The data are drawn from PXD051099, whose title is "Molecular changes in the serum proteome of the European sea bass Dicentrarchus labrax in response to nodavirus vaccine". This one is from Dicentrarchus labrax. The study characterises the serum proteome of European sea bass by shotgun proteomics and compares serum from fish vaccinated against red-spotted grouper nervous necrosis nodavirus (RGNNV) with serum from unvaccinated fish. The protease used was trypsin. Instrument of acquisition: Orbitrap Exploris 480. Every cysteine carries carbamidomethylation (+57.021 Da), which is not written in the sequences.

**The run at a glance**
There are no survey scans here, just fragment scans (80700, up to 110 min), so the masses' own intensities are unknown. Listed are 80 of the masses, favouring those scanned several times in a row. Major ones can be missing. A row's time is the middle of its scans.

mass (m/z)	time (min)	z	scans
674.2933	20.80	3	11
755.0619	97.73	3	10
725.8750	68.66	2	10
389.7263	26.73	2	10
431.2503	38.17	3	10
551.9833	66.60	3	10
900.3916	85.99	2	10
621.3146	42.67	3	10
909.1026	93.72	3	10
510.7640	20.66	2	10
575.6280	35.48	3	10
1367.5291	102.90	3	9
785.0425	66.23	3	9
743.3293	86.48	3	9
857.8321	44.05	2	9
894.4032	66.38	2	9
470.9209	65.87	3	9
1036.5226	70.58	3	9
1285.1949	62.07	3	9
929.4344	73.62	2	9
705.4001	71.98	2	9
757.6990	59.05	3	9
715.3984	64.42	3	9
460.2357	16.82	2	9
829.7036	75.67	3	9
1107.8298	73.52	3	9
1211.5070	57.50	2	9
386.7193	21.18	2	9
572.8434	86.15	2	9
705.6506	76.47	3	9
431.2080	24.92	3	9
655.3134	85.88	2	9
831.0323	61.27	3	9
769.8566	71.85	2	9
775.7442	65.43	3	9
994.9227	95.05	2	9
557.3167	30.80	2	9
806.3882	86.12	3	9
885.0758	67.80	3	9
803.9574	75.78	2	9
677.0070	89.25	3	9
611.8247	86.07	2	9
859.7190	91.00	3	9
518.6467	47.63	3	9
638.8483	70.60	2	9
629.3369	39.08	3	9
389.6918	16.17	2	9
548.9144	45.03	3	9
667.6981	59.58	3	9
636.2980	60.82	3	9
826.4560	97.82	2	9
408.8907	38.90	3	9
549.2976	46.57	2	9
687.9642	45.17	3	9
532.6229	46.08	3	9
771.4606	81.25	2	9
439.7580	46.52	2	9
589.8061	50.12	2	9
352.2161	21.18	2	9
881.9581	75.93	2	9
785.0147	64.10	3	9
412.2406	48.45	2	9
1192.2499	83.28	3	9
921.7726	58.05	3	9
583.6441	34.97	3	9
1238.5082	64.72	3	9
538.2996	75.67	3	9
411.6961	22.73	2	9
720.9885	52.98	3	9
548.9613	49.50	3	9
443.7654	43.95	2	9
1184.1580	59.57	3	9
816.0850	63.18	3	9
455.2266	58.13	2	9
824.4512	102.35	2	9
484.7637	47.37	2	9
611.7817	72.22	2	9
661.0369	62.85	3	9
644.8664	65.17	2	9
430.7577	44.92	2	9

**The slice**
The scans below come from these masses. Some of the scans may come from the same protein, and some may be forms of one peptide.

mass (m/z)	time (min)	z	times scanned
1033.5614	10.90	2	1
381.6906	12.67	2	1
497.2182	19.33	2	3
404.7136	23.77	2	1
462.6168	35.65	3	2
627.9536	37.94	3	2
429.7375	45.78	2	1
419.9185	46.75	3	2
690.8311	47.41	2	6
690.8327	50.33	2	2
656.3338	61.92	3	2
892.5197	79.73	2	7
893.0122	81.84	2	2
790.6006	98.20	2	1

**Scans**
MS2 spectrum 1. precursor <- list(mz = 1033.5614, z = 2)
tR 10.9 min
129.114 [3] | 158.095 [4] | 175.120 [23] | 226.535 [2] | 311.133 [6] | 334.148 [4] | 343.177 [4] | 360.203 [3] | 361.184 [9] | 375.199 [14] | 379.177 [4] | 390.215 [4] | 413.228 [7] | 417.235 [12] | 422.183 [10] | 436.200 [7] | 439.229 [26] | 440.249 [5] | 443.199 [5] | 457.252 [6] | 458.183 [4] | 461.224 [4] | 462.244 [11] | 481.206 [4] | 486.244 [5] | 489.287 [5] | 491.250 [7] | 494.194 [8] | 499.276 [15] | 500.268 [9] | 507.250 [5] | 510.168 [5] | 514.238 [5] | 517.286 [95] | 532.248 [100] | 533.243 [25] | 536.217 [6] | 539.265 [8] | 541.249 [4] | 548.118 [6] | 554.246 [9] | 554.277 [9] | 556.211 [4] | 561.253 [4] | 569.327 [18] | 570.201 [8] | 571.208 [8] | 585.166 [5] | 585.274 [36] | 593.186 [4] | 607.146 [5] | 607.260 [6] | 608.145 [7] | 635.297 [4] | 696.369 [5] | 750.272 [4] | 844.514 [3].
Ion assignments: nothing assigned
First choice: unassigned

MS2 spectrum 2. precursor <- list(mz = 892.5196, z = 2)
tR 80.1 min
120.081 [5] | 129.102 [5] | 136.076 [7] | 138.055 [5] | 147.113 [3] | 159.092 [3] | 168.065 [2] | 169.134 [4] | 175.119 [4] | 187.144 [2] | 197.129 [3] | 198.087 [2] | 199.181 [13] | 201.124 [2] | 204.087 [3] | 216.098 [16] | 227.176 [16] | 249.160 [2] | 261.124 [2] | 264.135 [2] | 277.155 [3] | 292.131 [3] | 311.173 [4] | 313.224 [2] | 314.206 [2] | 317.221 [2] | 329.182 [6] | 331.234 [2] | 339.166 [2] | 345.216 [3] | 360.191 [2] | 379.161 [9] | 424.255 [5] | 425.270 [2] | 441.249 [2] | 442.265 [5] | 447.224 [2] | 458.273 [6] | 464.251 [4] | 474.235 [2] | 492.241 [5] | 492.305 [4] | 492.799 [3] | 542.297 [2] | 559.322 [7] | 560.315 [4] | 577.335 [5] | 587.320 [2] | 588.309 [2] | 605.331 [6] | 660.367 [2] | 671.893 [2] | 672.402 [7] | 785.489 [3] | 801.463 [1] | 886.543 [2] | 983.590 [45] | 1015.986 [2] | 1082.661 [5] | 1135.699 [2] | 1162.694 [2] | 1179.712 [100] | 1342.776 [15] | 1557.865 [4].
Ion assignments: 136.076 = imm. Y, 169.134 = internal PV-CO, 175.119 = y1+, 197.129 = internal PV, 198.087 = internal SQ-H2O, 199.181 = a2+, 201.124 = internal LS, 216.098 = internal SQ, 227.176 = b2+, 261.124 = internal YP, 264.135 = internal QY-CO, 292.131 = internal QY, 311.173 = internal LSQ-H2O, 314.206 = b3+, 329.182 = internal LSQ, 360.191 = internal YPV, 379.161 = internal SQY, 424.255 = b4-H2O+, 441.249 = y4-NH3+, 442.265 = b4+, 458.273 = y4+, 542.297 = y5-NH3+, 559.322 = y5+, 577.335 = a5+, 587.320 = b5-H2O+, 588.309 = b5-NH3+, 605.331 = b5+, 671.893 = y12++, 672.402 = y6+, 785.489 = y7+, 886.543 = y8+, 983.590 = y9+, 1082.661 = y10+, 1162.694 = y11-NH3+, 1179.712 = y11+, 1342.776 = y12+, 1557.865 = y14+
First choice: ILSQYPVPTIITPSVR
Confidence: 99%
From: EGF-like domain-containing protein (LOC127374539, A0A8C4H5Z3)

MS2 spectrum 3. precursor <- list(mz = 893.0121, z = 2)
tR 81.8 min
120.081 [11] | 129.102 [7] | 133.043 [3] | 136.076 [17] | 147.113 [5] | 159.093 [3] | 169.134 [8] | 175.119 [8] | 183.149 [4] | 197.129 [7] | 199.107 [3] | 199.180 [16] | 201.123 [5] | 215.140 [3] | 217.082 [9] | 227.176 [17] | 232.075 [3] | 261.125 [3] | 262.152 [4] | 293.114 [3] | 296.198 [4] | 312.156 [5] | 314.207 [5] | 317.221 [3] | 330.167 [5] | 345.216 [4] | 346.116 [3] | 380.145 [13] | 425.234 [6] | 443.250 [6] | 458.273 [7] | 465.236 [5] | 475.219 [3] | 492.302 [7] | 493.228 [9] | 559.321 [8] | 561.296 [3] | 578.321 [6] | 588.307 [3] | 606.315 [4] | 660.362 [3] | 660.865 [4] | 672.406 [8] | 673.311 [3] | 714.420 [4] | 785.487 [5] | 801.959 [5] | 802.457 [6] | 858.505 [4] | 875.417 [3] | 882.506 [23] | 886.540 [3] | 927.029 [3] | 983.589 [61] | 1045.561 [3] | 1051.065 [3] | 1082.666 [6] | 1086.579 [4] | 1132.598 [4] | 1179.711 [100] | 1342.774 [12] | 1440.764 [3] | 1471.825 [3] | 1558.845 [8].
Compared with scan 2, the neutral mass is about 0.99 Da heavier. The peaks in common include scan 2's y5+, y6+, y7+, y8+, y9+, y10+, y11+ and y12+. Moved by the same mass: scan 2's b4+ to 443.250, b5+ to 606.315, y14+ to 1558.845.
Ion assignments: 136.076 = imm. Y, 169.134 = internal PV-CO, 175.119 = y1+, 197.129 = internal PV, 199.107 = internal PT, 199.180 = a2+, 201.123 = internal LS, 215.140 = internal TI, 217.082 = internal SQ[Deamidated], 227.176 = b2+, 261.125 = internal YP, 293.114 = internal Q[Deamidated]Y, 296.198 = b3-H2O+, 312.156 = internal LSQ[Deamidated]-H2O, 314.207 = b3+, 330.167 = internal LSQ[Deamidated], 380.145 = internal SQ[Deamidated]Y, 443.250 = b4+, 458.273 = y4+, 492.302 = y9++, 493.228 = internal LSQ[Deamidated]Y, 559.321 = y5+, 578.321 = a5+, 588.307 = b5-H2O+, 606.315 = b5+, 672.406 = y6+, 785.487 = y7+, 886.540 = y8+, 983.589 = y9+, 1082.666 = y10+, 1179.711 = y11+, 1342.774 = y12+, 1471.825 = y13+, 1558.845 = y14+
First choice: ILSQ[Deamidated]YPVPTIITPSVR
Confidence: 99%
From: EGF-like domain-containing protein (LOC127374539, A0A8C4H5Z3)

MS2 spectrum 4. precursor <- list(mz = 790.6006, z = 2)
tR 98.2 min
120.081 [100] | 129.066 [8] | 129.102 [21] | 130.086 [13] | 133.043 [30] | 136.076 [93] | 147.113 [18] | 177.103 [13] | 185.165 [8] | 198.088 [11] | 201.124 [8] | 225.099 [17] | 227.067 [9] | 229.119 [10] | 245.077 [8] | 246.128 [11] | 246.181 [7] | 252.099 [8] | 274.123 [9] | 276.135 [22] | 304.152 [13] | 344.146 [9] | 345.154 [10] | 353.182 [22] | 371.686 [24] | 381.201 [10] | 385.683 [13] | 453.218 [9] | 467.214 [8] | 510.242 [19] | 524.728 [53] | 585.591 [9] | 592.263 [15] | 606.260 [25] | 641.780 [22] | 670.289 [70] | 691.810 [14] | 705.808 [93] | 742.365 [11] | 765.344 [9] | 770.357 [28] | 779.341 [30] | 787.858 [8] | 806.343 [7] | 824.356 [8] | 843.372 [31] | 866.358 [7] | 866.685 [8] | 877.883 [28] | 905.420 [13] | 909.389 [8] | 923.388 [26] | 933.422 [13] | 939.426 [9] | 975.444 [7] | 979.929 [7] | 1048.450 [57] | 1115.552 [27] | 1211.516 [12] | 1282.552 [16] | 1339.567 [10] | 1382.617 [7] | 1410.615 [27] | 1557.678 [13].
Ion assignments: nothing assigned
First choice: none found

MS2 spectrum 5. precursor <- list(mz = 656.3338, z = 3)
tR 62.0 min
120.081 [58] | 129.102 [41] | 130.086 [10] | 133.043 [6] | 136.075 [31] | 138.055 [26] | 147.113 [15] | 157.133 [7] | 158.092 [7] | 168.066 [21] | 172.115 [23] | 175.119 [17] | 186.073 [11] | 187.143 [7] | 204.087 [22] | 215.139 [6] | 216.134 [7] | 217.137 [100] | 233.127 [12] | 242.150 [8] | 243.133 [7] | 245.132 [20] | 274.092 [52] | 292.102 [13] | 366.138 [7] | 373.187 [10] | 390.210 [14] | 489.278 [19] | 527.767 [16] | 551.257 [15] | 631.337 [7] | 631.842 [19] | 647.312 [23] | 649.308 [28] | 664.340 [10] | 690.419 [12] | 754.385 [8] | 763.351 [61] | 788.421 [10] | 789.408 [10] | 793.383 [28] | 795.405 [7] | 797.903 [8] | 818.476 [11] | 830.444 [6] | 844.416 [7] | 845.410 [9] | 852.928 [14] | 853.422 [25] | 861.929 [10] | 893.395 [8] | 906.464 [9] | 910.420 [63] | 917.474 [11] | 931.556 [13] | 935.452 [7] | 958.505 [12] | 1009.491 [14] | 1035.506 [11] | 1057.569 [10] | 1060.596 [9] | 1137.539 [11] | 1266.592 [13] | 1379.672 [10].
Ion assignments: 120.081 = imm. F, 133.043 = imm. C(cam), 158.092 = y1-NH3+, 175.119 = y1+, 215.139 = internal LE-CO, 216.134 = internal SK, 217.137 = a2+, 242.150 = internal IQ, 243.133 = internal LE, 245.132 = b2+, 373.187 = b3+, 390.210 = y3+, 489.278 = y4+, 649.308 = y5+, 754.385 = y12++, 763.351 = y6+, 797.903 = y13++, 830.444 = b7+, 852.928 = y14-H2O++, 853.422 = y14-NH3++, 861.929 = y14++, 893.395 = y7-NH3+, 910.420 = y7+, 958.505 = b8+, 1009.491 = y8+, 1057.569 = b9+, 1137.539 = y9+, 1266.592 = y10+, 1379.672 = y11+
First choice: MIQSKLEQVFNCVNTR
Confidence: 99%
From: EGF-like domain-containing protein (LOC127374539, A0A8C4H5Z3)
Likely co-fragmented peptide: HGVQELEIELQSQLSKK (3+, m/z 656.03): 147.113 = y1+, 551.257 = b5+, 664.340 = b6+, 690.419 = y6+, 793.383 = b7+, 818.476 = y7+, 906.464 = b8+, 931.556 = y8+, 1035.506 = b9+, 1060.596 = y9+

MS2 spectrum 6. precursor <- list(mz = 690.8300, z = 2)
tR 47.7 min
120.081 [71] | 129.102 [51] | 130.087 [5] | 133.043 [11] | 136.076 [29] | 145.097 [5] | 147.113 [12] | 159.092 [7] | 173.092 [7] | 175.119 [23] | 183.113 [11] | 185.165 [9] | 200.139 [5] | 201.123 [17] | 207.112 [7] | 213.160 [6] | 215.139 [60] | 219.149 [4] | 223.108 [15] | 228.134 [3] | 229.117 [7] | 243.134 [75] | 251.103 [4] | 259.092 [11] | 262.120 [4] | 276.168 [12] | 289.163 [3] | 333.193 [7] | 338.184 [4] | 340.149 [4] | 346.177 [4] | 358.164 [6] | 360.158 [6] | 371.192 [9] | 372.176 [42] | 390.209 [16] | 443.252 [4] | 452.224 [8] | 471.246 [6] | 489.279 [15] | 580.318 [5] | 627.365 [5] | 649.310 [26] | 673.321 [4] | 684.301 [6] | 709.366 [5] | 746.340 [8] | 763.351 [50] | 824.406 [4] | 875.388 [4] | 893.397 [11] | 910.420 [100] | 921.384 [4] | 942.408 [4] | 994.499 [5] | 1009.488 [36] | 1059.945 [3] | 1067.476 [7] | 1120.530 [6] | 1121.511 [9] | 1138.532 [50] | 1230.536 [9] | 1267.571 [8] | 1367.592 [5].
Against scan 5, the neutral mass is about 586.33 Da lighter. The peaks in common include that scan's y1+, y3+, y4+, y5+, y6+, y7+ and y8+. Moved by the same mass: that scan's b8+ to 372.176 (b3+ here), b9+ to 471.246 (b4+ here).
Ion assignments: 120.081 = imm. F, 133.043 = imm. C(cam), 175.119 = y1+, 201.123 = internal Q[Deamidated]V-CO, 215.139 = a2+, 229.117 = internal Q[Deamidated]V, 243.134 = b2+, 259.092 = internal EQ[Deamidated], 262.120 = internal FN, 276.168 = y2+, 340.149 = internal EQ[Deamidated]V-H2O, 358.164 = internal EQ[Deamidated]V, 372.176 = b3+, 390.209 = y3+, 443.252 = a4+, 471.246 = b4+, 489.279 = y4+, 649.310 = y5+, 763.351 = y6+, 893.397 = y7-NH3+, 910.420 = y7+, 1009.488 = y8+, 1120.530 = y9-H2O+, 1121.511 = y9-NH3+, 1138.532 = y9+, 1267.571 = y10+
First choice: LEQ[Deamidated]VFNCVNTR
Confidence: 99%
From: EGF-like domain-containing protein (LOC127374539, A0A8C4H5Z3)

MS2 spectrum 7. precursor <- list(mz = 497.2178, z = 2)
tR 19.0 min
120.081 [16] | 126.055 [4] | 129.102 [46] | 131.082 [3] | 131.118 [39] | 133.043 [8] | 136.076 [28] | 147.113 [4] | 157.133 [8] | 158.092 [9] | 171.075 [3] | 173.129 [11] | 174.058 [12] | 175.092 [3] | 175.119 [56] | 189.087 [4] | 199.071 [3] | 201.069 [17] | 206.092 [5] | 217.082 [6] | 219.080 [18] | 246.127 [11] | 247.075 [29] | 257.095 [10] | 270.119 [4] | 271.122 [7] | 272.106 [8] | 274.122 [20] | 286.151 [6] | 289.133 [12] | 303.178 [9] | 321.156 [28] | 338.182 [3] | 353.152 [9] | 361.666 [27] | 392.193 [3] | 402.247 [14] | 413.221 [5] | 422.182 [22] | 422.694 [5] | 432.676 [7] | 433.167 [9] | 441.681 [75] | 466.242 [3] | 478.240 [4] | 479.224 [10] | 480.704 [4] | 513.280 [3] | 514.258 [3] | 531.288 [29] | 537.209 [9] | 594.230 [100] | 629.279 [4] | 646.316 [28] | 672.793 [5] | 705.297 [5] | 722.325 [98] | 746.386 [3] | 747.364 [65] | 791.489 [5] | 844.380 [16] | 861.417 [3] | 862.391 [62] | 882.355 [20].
Ion assignments: 158.092 = y1-NH3+, 175.119 = y1+, 219.080 = a2+, 247.075 = b2+, 286.151 = y2-NH3+, 303.178 = y2+, 402.247 = y3+, 422.694 = y7-H2O++, 513.280 = y4-H2O+, 514.258 = y4-NH3+, 531.288 = y4+, 646.316 = y5+, 747.364 = y6+, 844.380 = y7-H2O+, 862.391 = y7+
First choice: MDTN[Deamidated]EVQR
Confidence: 99%
From: EGF-like domain-containing protein (LOC127374539, A0A8C4H5Z3)

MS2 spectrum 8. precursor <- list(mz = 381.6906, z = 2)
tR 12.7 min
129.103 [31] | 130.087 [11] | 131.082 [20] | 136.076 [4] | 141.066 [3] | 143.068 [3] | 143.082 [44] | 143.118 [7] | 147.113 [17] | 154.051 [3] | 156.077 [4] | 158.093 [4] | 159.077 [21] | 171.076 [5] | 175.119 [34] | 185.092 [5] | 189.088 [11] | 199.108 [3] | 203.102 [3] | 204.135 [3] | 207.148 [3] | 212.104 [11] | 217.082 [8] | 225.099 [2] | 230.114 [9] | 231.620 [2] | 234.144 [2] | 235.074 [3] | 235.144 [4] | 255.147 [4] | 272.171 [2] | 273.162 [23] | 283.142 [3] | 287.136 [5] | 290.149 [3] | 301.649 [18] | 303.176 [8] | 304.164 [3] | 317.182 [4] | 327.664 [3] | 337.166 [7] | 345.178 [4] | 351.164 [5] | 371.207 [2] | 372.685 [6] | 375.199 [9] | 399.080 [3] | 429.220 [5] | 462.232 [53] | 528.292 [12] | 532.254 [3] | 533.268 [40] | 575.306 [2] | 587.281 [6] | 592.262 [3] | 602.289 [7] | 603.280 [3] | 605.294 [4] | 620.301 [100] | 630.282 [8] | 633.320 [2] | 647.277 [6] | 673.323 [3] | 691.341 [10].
Ion assignments: 131.082 = internal AS-CO, 141.066 = internal AS-H2O, 143.082 = b2+, 158.093 = y1-NH3+, 159.077 = internal AS, 175.119 = y1+, 212.104 = b3-H2O+, 230.114 = b3+, 231.620 = y4++, 283.142 = b4-H2O+, 287.136 = y2-NH3+, 301.649 = y6-H2O++, 304.164 = y2+, 337.166 = y7-H2O++, 372.685 = precursor-H2O++, 375.199 = y3+, 462.232 = y4+, 533.268 = y5+, 602.289 = y6-H2O+, 603.280 = y6-NH3+, 620.301 = y6+, 673.323 = y7-H2O+, 691.341 = y7+
First choice: AASASAER
Confidence: 99%
From: H1 histone (G5CUP7)

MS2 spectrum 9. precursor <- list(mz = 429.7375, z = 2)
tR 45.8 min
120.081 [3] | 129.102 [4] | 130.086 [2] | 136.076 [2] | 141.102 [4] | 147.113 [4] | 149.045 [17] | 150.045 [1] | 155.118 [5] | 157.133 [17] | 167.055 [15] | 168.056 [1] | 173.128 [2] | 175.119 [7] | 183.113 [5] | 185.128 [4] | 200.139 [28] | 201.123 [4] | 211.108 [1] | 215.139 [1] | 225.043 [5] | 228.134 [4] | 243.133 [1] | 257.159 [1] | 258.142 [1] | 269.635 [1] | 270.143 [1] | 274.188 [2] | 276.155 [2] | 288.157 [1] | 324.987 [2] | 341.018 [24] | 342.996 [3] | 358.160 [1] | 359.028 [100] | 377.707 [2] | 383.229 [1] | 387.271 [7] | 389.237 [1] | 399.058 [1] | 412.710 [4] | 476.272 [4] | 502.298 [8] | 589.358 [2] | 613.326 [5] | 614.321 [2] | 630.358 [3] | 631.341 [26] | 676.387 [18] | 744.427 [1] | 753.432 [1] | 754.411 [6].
Ion assignments: 175.119 = y1+, 200.139 = a2+, 211.108 = b2-NH3+, 228.134 = b2+, 257.159 = y2-NH3+, 274.188 = y2+, 358.160 = internal LDE, 387.271 = y3+, 613.326 = y5-H2O+, 631.341 = y5+, 744.427 = y6+
First choice: NLDELVR
Confidence: 75%
Also possible: anything else [25%]
From: Growth arrest-specific 2 like 1 (gas2l1, A0A8P4KLX9), if the peptide is right

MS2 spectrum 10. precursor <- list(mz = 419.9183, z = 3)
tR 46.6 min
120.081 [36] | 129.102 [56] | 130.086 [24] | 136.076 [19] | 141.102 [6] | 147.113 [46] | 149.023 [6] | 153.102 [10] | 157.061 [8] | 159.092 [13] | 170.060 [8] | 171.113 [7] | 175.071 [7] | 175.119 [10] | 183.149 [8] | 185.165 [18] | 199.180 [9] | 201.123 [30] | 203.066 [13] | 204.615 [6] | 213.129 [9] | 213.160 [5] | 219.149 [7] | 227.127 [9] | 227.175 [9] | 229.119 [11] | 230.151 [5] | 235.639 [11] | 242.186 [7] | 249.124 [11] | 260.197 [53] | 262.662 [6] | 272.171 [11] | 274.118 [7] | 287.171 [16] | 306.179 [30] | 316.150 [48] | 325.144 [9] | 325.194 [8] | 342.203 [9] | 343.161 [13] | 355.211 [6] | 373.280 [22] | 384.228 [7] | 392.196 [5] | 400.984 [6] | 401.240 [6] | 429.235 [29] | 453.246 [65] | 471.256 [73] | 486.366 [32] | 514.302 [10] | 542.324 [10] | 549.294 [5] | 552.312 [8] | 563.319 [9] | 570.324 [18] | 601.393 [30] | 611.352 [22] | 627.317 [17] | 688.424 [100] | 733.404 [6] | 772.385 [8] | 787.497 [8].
Ion assignments: 129.102 = y1-H2O+, 130.086 = y1-NH3+, 147.113 = y1+, 175.071 = internal SD-CO, 199.180 = internal LI-CO, 201.123 = internal DL-CO, 203.066 = internal SD, 227.127 = b5-H2O++, 227.175 = internal LI, 229.119 = internal DL, 230.151 = b2+, 242.186 = y2-H2O+, 260.197 = y2+, 287.171 = b3+, 316.150 = internal SDL, 342.203 = internal DLI, 343.161 = internal TGPS, 373.280 = y3+, 384.228 = b4+, 429.235 = internal SDLI, 453.246 = b5-H2O+, 471.256 = b5+, 486.366 = y4+, 552.312 = b6-H2O+, 570.324 = b6+, 601.393 = y5+, 688.424 = y6+, 772.385 = b8+, 787.497 = y7+
First choice: KTGPSVSDLILK
Confidence: 99%
From: H1 histone (G5CUP7)

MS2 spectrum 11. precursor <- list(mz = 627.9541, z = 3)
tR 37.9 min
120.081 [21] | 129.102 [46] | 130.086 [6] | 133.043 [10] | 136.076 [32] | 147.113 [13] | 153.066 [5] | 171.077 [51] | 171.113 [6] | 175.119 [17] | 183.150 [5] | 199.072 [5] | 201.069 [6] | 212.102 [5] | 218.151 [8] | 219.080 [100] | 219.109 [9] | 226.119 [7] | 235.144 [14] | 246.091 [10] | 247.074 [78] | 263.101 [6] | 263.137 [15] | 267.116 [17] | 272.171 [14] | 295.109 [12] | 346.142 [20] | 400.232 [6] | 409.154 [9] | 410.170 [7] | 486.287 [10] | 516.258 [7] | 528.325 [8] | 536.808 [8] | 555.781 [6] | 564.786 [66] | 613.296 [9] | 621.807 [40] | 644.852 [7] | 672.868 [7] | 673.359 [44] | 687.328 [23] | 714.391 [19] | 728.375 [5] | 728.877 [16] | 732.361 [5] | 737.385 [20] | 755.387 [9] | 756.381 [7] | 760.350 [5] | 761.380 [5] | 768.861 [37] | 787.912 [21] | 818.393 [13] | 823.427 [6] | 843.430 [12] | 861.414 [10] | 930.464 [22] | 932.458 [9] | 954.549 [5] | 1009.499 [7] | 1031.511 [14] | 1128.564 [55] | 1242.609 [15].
Ion assignments: nothing assigned
First choice: unassigned

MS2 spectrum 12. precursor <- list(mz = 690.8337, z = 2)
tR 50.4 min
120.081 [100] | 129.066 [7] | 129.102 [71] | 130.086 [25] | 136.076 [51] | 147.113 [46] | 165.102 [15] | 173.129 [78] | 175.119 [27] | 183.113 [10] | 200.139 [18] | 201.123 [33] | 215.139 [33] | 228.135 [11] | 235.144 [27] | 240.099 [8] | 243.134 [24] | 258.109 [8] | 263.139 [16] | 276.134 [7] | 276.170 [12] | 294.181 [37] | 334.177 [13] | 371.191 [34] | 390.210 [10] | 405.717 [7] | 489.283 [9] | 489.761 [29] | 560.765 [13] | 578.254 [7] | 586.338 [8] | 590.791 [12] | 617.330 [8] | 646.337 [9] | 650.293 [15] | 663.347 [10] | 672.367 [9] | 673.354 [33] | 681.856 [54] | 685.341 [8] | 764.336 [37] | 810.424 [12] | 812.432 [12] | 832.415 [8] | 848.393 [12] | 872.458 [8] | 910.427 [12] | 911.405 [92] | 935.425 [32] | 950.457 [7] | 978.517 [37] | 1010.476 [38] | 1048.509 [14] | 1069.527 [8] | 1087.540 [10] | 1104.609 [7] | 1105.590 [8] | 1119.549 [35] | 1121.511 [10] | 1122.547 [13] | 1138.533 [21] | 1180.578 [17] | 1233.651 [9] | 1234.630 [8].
The same precursor as scan 6, but 3 min later. A modification may sit on another residue here, which would move the fragments between the two sites. Recurring here: scan 6's b2+, y1+, y2+, y3+, y4+ and y9+.
Ion assignments: 120.081 = imm. F, 175.119 = y1+, 215.139 = a2+, 243.134 = b2+, 276.170 = y2+, 371.191 = b3+, 390.210 = y3+, 489.283 = y4+, 560.765 = y9-H2O++, 617.330 = b5+, 764.336 = y6+, 911.405 = y7+, 1010.476 = y8+, 1121.511 = y9-NH3+, 1138.533 = y9+
First choice: LEQVFN[Deamidated]CVNTR
Confidence: 60%
Also possible: LEQVFNCVN[Deamidated]TR [20%]; anything else [20%]
These differ only in where the modification sits.
From: EGF-like domain-containing protein (LOC127374539, A0A8C4H5Z3), if the peptide is right

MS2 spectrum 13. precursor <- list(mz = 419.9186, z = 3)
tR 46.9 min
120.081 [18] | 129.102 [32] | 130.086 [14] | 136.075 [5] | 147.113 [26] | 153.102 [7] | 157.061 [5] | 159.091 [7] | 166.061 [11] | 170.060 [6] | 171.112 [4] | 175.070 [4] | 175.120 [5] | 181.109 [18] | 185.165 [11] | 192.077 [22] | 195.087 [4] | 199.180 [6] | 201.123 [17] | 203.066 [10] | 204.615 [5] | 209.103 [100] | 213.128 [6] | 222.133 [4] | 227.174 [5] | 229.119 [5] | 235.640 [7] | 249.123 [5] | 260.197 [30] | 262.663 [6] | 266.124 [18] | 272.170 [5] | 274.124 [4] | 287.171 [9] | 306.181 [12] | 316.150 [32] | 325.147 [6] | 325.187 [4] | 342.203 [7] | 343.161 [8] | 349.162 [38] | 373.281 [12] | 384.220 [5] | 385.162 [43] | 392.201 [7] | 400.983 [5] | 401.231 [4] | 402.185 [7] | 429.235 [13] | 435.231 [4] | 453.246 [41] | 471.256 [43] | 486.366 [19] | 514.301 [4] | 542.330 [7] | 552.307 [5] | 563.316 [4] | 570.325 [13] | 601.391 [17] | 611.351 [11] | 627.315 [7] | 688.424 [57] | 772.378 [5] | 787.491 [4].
Same precursor as scan 10 and at about the same time. Recurring here: that scan's b8+, y1+, y2+, y3+, y4+, y5+, y6+ and y7+.
Ion assignments: 129.102 = y1-H2O+, 130.086 = y1-NH3+, 147.113 = y1+, 260.197 = y2+, 287.171 = b3+, 316.150 = internal SDL, 342.203 = internal DLI, 343.161 = internal TGPS, 373.281 = y3+, 384.220 = b4+, 429.235 = internal SDLI, 453.246 = b5-H2O+, 471.256 = b5+, 486.366 = y4+, 542.330 = a6+, 570.325 = b6+, 601.391 = y5+, 688.424 = y6+, 772.378 = b8+, 787.491 = y7+
First choice: KTGPSVSDLILK
Confidence: 99%
From: H1 histone (G5CUP7)

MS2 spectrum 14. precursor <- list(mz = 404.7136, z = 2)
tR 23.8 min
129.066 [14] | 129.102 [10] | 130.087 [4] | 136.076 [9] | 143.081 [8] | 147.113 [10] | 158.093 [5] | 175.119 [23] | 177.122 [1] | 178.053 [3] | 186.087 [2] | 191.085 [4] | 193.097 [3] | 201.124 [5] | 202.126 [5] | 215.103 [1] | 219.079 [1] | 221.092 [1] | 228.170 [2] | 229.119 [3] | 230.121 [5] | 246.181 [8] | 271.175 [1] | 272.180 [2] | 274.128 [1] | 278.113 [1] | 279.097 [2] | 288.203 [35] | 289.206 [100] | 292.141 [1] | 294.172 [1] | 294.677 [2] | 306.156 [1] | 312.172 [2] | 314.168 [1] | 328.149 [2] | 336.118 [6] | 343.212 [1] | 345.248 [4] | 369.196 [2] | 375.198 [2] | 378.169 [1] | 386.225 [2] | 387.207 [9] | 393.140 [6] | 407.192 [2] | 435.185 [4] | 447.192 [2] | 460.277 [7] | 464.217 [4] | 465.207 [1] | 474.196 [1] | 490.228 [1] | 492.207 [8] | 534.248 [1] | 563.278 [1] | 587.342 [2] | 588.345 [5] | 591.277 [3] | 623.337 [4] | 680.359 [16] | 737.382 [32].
Ion assignments: 129.066 = b2+, 129.102 = y1-H2O+, 130.087 = y1-NH3+, 136.076 = imm. Y, 147.113 = y1+, 158.093 = a3+, 186.087 = b3+, 228.170 = y2-H2O+, 246.181 = y2+, 278.113 = internal GGY, 312.172 = y5++, 314.168 = internal DVV, 336.118 = internal GYD, 345.248 = y3+, 369.196 = y7++, 378.169 = internal YDV, 393.140 = internal GGYD, 435.185 = internal GYDV, 460.277 = y4+, 623.337 = y5+, 680.359 = y6+, 737.382 = y7+
First choice: AGGYDVVK
Confidence: 99%
From: H1 histone (G5CUP7)

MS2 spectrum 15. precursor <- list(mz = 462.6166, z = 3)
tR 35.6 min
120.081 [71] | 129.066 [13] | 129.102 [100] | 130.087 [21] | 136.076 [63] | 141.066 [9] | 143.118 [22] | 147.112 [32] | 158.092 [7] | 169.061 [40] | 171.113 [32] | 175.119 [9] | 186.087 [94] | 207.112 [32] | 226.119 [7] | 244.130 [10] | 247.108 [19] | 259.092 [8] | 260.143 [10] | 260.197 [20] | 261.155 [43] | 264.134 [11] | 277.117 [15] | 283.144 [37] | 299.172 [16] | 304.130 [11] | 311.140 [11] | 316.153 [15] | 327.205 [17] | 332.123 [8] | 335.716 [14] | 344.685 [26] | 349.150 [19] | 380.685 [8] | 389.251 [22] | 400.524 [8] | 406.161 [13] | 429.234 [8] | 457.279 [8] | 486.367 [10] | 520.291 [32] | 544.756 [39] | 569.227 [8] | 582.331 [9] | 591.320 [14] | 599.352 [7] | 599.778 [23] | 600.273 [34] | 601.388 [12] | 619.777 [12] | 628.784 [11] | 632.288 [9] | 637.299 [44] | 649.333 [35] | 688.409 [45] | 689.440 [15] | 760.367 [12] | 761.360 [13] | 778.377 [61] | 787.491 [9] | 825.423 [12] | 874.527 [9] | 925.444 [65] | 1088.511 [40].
Against scan 13, this peptide measures about 128.09 Da heavier. Shared peaks include scan 13's y1+, y2+, y4+, y5+ and y7+. Moved by the same mass: that scan's b5+ to 599.352 (b6+ here).
Ion assignments: 129.102 = b2++, 130.087 = y1-NH3+, 147.112 = y1+, 171.113 = b3-NH3++, 260.197 = y2+, 335.716 = y6-H2O++, 486.367 = y4+, 582.331 = b6-NH3+, 599.352 = b6+, 601.388 = y5+, 787.491 = y7+, 874.527 = y8+
First choice: KKTGPSVSDLILK
Confidence: 99%
From: H1 histone (G5CUP7)
Likely co-fragmented peptide: LGQYFEEMKNK (3+, m/z 462.90): 261.155 = y2+, 299.172 = b3+, 389.251 = y3+, 520.291 = y4+, 649.333 = y5+, 778.377 = y6+, 925.444 = y7+, 1088.511 = y8+

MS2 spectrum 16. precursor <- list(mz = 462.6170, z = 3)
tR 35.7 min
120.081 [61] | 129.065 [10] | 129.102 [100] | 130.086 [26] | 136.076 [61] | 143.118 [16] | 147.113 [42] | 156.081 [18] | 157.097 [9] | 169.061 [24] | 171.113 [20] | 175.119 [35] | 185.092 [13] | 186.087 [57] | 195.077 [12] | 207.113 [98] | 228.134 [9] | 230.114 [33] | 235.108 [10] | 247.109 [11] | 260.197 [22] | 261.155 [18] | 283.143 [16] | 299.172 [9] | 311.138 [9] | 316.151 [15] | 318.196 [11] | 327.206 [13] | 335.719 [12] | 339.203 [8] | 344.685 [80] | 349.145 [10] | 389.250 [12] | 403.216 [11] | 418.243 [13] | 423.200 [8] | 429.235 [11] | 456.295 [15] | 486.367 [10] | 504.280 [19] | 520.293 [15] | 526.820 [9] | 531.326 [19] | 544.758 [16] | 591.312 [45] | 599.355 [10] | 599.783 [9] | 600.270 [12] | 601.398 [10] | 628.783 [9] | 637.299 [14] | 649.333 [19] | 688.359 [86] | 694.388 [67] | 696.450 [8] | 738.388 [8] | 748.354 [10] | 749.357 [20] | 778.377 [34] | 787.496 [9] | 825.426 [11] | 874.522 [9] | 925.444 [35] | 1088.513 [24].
Same precursor as scan 15 and at about the same time. Shared peaks include scan 15's b2++, b6+, y1+, y2+, y4+, y5+, y7+ and y8+.
Ion assignments: 129.102 = b2++, 130.086 = y1-NH3+, 147.113 = y1+, 171.113 = b3-NH3++, 260.197 = y2+, 486.367 = y4+, 599.355 = b6+, 601.398 = y5+, 787.496 = y7+, 874.522 = y8+
First choice: KKTGPSVSDLILK
Confidence: 99%
From: H1 histone (G5CUP7)
Likely co-fragmented peptide: LGQYFEEMKNK (3+, m/z 462.90): 261.155 = y2+, 299.172 = b3+, 389.250 = y3+, 520.293 = y4+, 649.333 = y5+, 778.377 = y6+, 925.444 = y7+, 1088.513 = y8+

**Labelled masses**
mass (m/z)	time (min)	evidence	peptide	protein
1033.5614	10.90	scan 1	unlabelled	-
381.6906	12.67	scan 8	AASASAER	H1 histone (G5CUP7)
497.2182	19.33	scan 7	MDTN[Deamidated]EVQR	EGF-like domain-containing protein (A0A8C4H5Z3)
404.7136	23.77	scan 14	AGGYDVVK	H1 histone (G5CUP7)
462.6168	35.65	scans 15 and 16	KKTGPSVSDLILK	H1 histone (G5CUP7)
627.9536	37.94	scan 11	unlabelled	-
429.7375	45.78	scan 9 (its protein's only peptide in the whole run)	NLDELVR (uncertain)	gas2l1, if the peptide is right (rests on one peptide)
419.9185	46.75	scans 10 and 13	KTGPSVSDLILK	H1 histone (G5CUP7)
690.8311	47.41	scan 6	LEQ[Deamidated]VFNCVNTR	EGF-like domain-containing protein (A0A8C4H5Z3)
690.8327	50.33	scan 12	LEQVFN[Deamidated]CVNTR (uncertain)	EGF-like domain-containing protein (A0A8C4H5Z3), if the peptide is right
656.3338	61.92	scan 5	MIQSKLEQVFNCVNTR	EGF-like domain-containing protein (A0A8C4H5Z3)
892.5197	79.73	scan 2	ILSQYPVPTIITPSVR	EGF-like domain-containing protein (A0A8C4H5Z3)
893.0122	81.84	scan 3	ILSQ[Deamidated]YPVPTIITPSVR	EGF-like domain-containing protein (A0A8C4H5Z3)
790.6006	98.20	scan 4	unlabelled	-

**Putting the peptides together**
- Scans 2, 3, 5, 6 and 7: 4 peptides of EGF-like domain-containing protein (LOC127374539, A0A8C4H5Z3). These scans cover residues 497-520 and 523-538 of its 540 residues. Scan 12 may belong here too.
- Scans 8, 10, 13, 14, 15 and 16: 4 peptides of H1 histone (G5CUP7). These scans cover residues 12-32 and 46-53 of its 139 residues.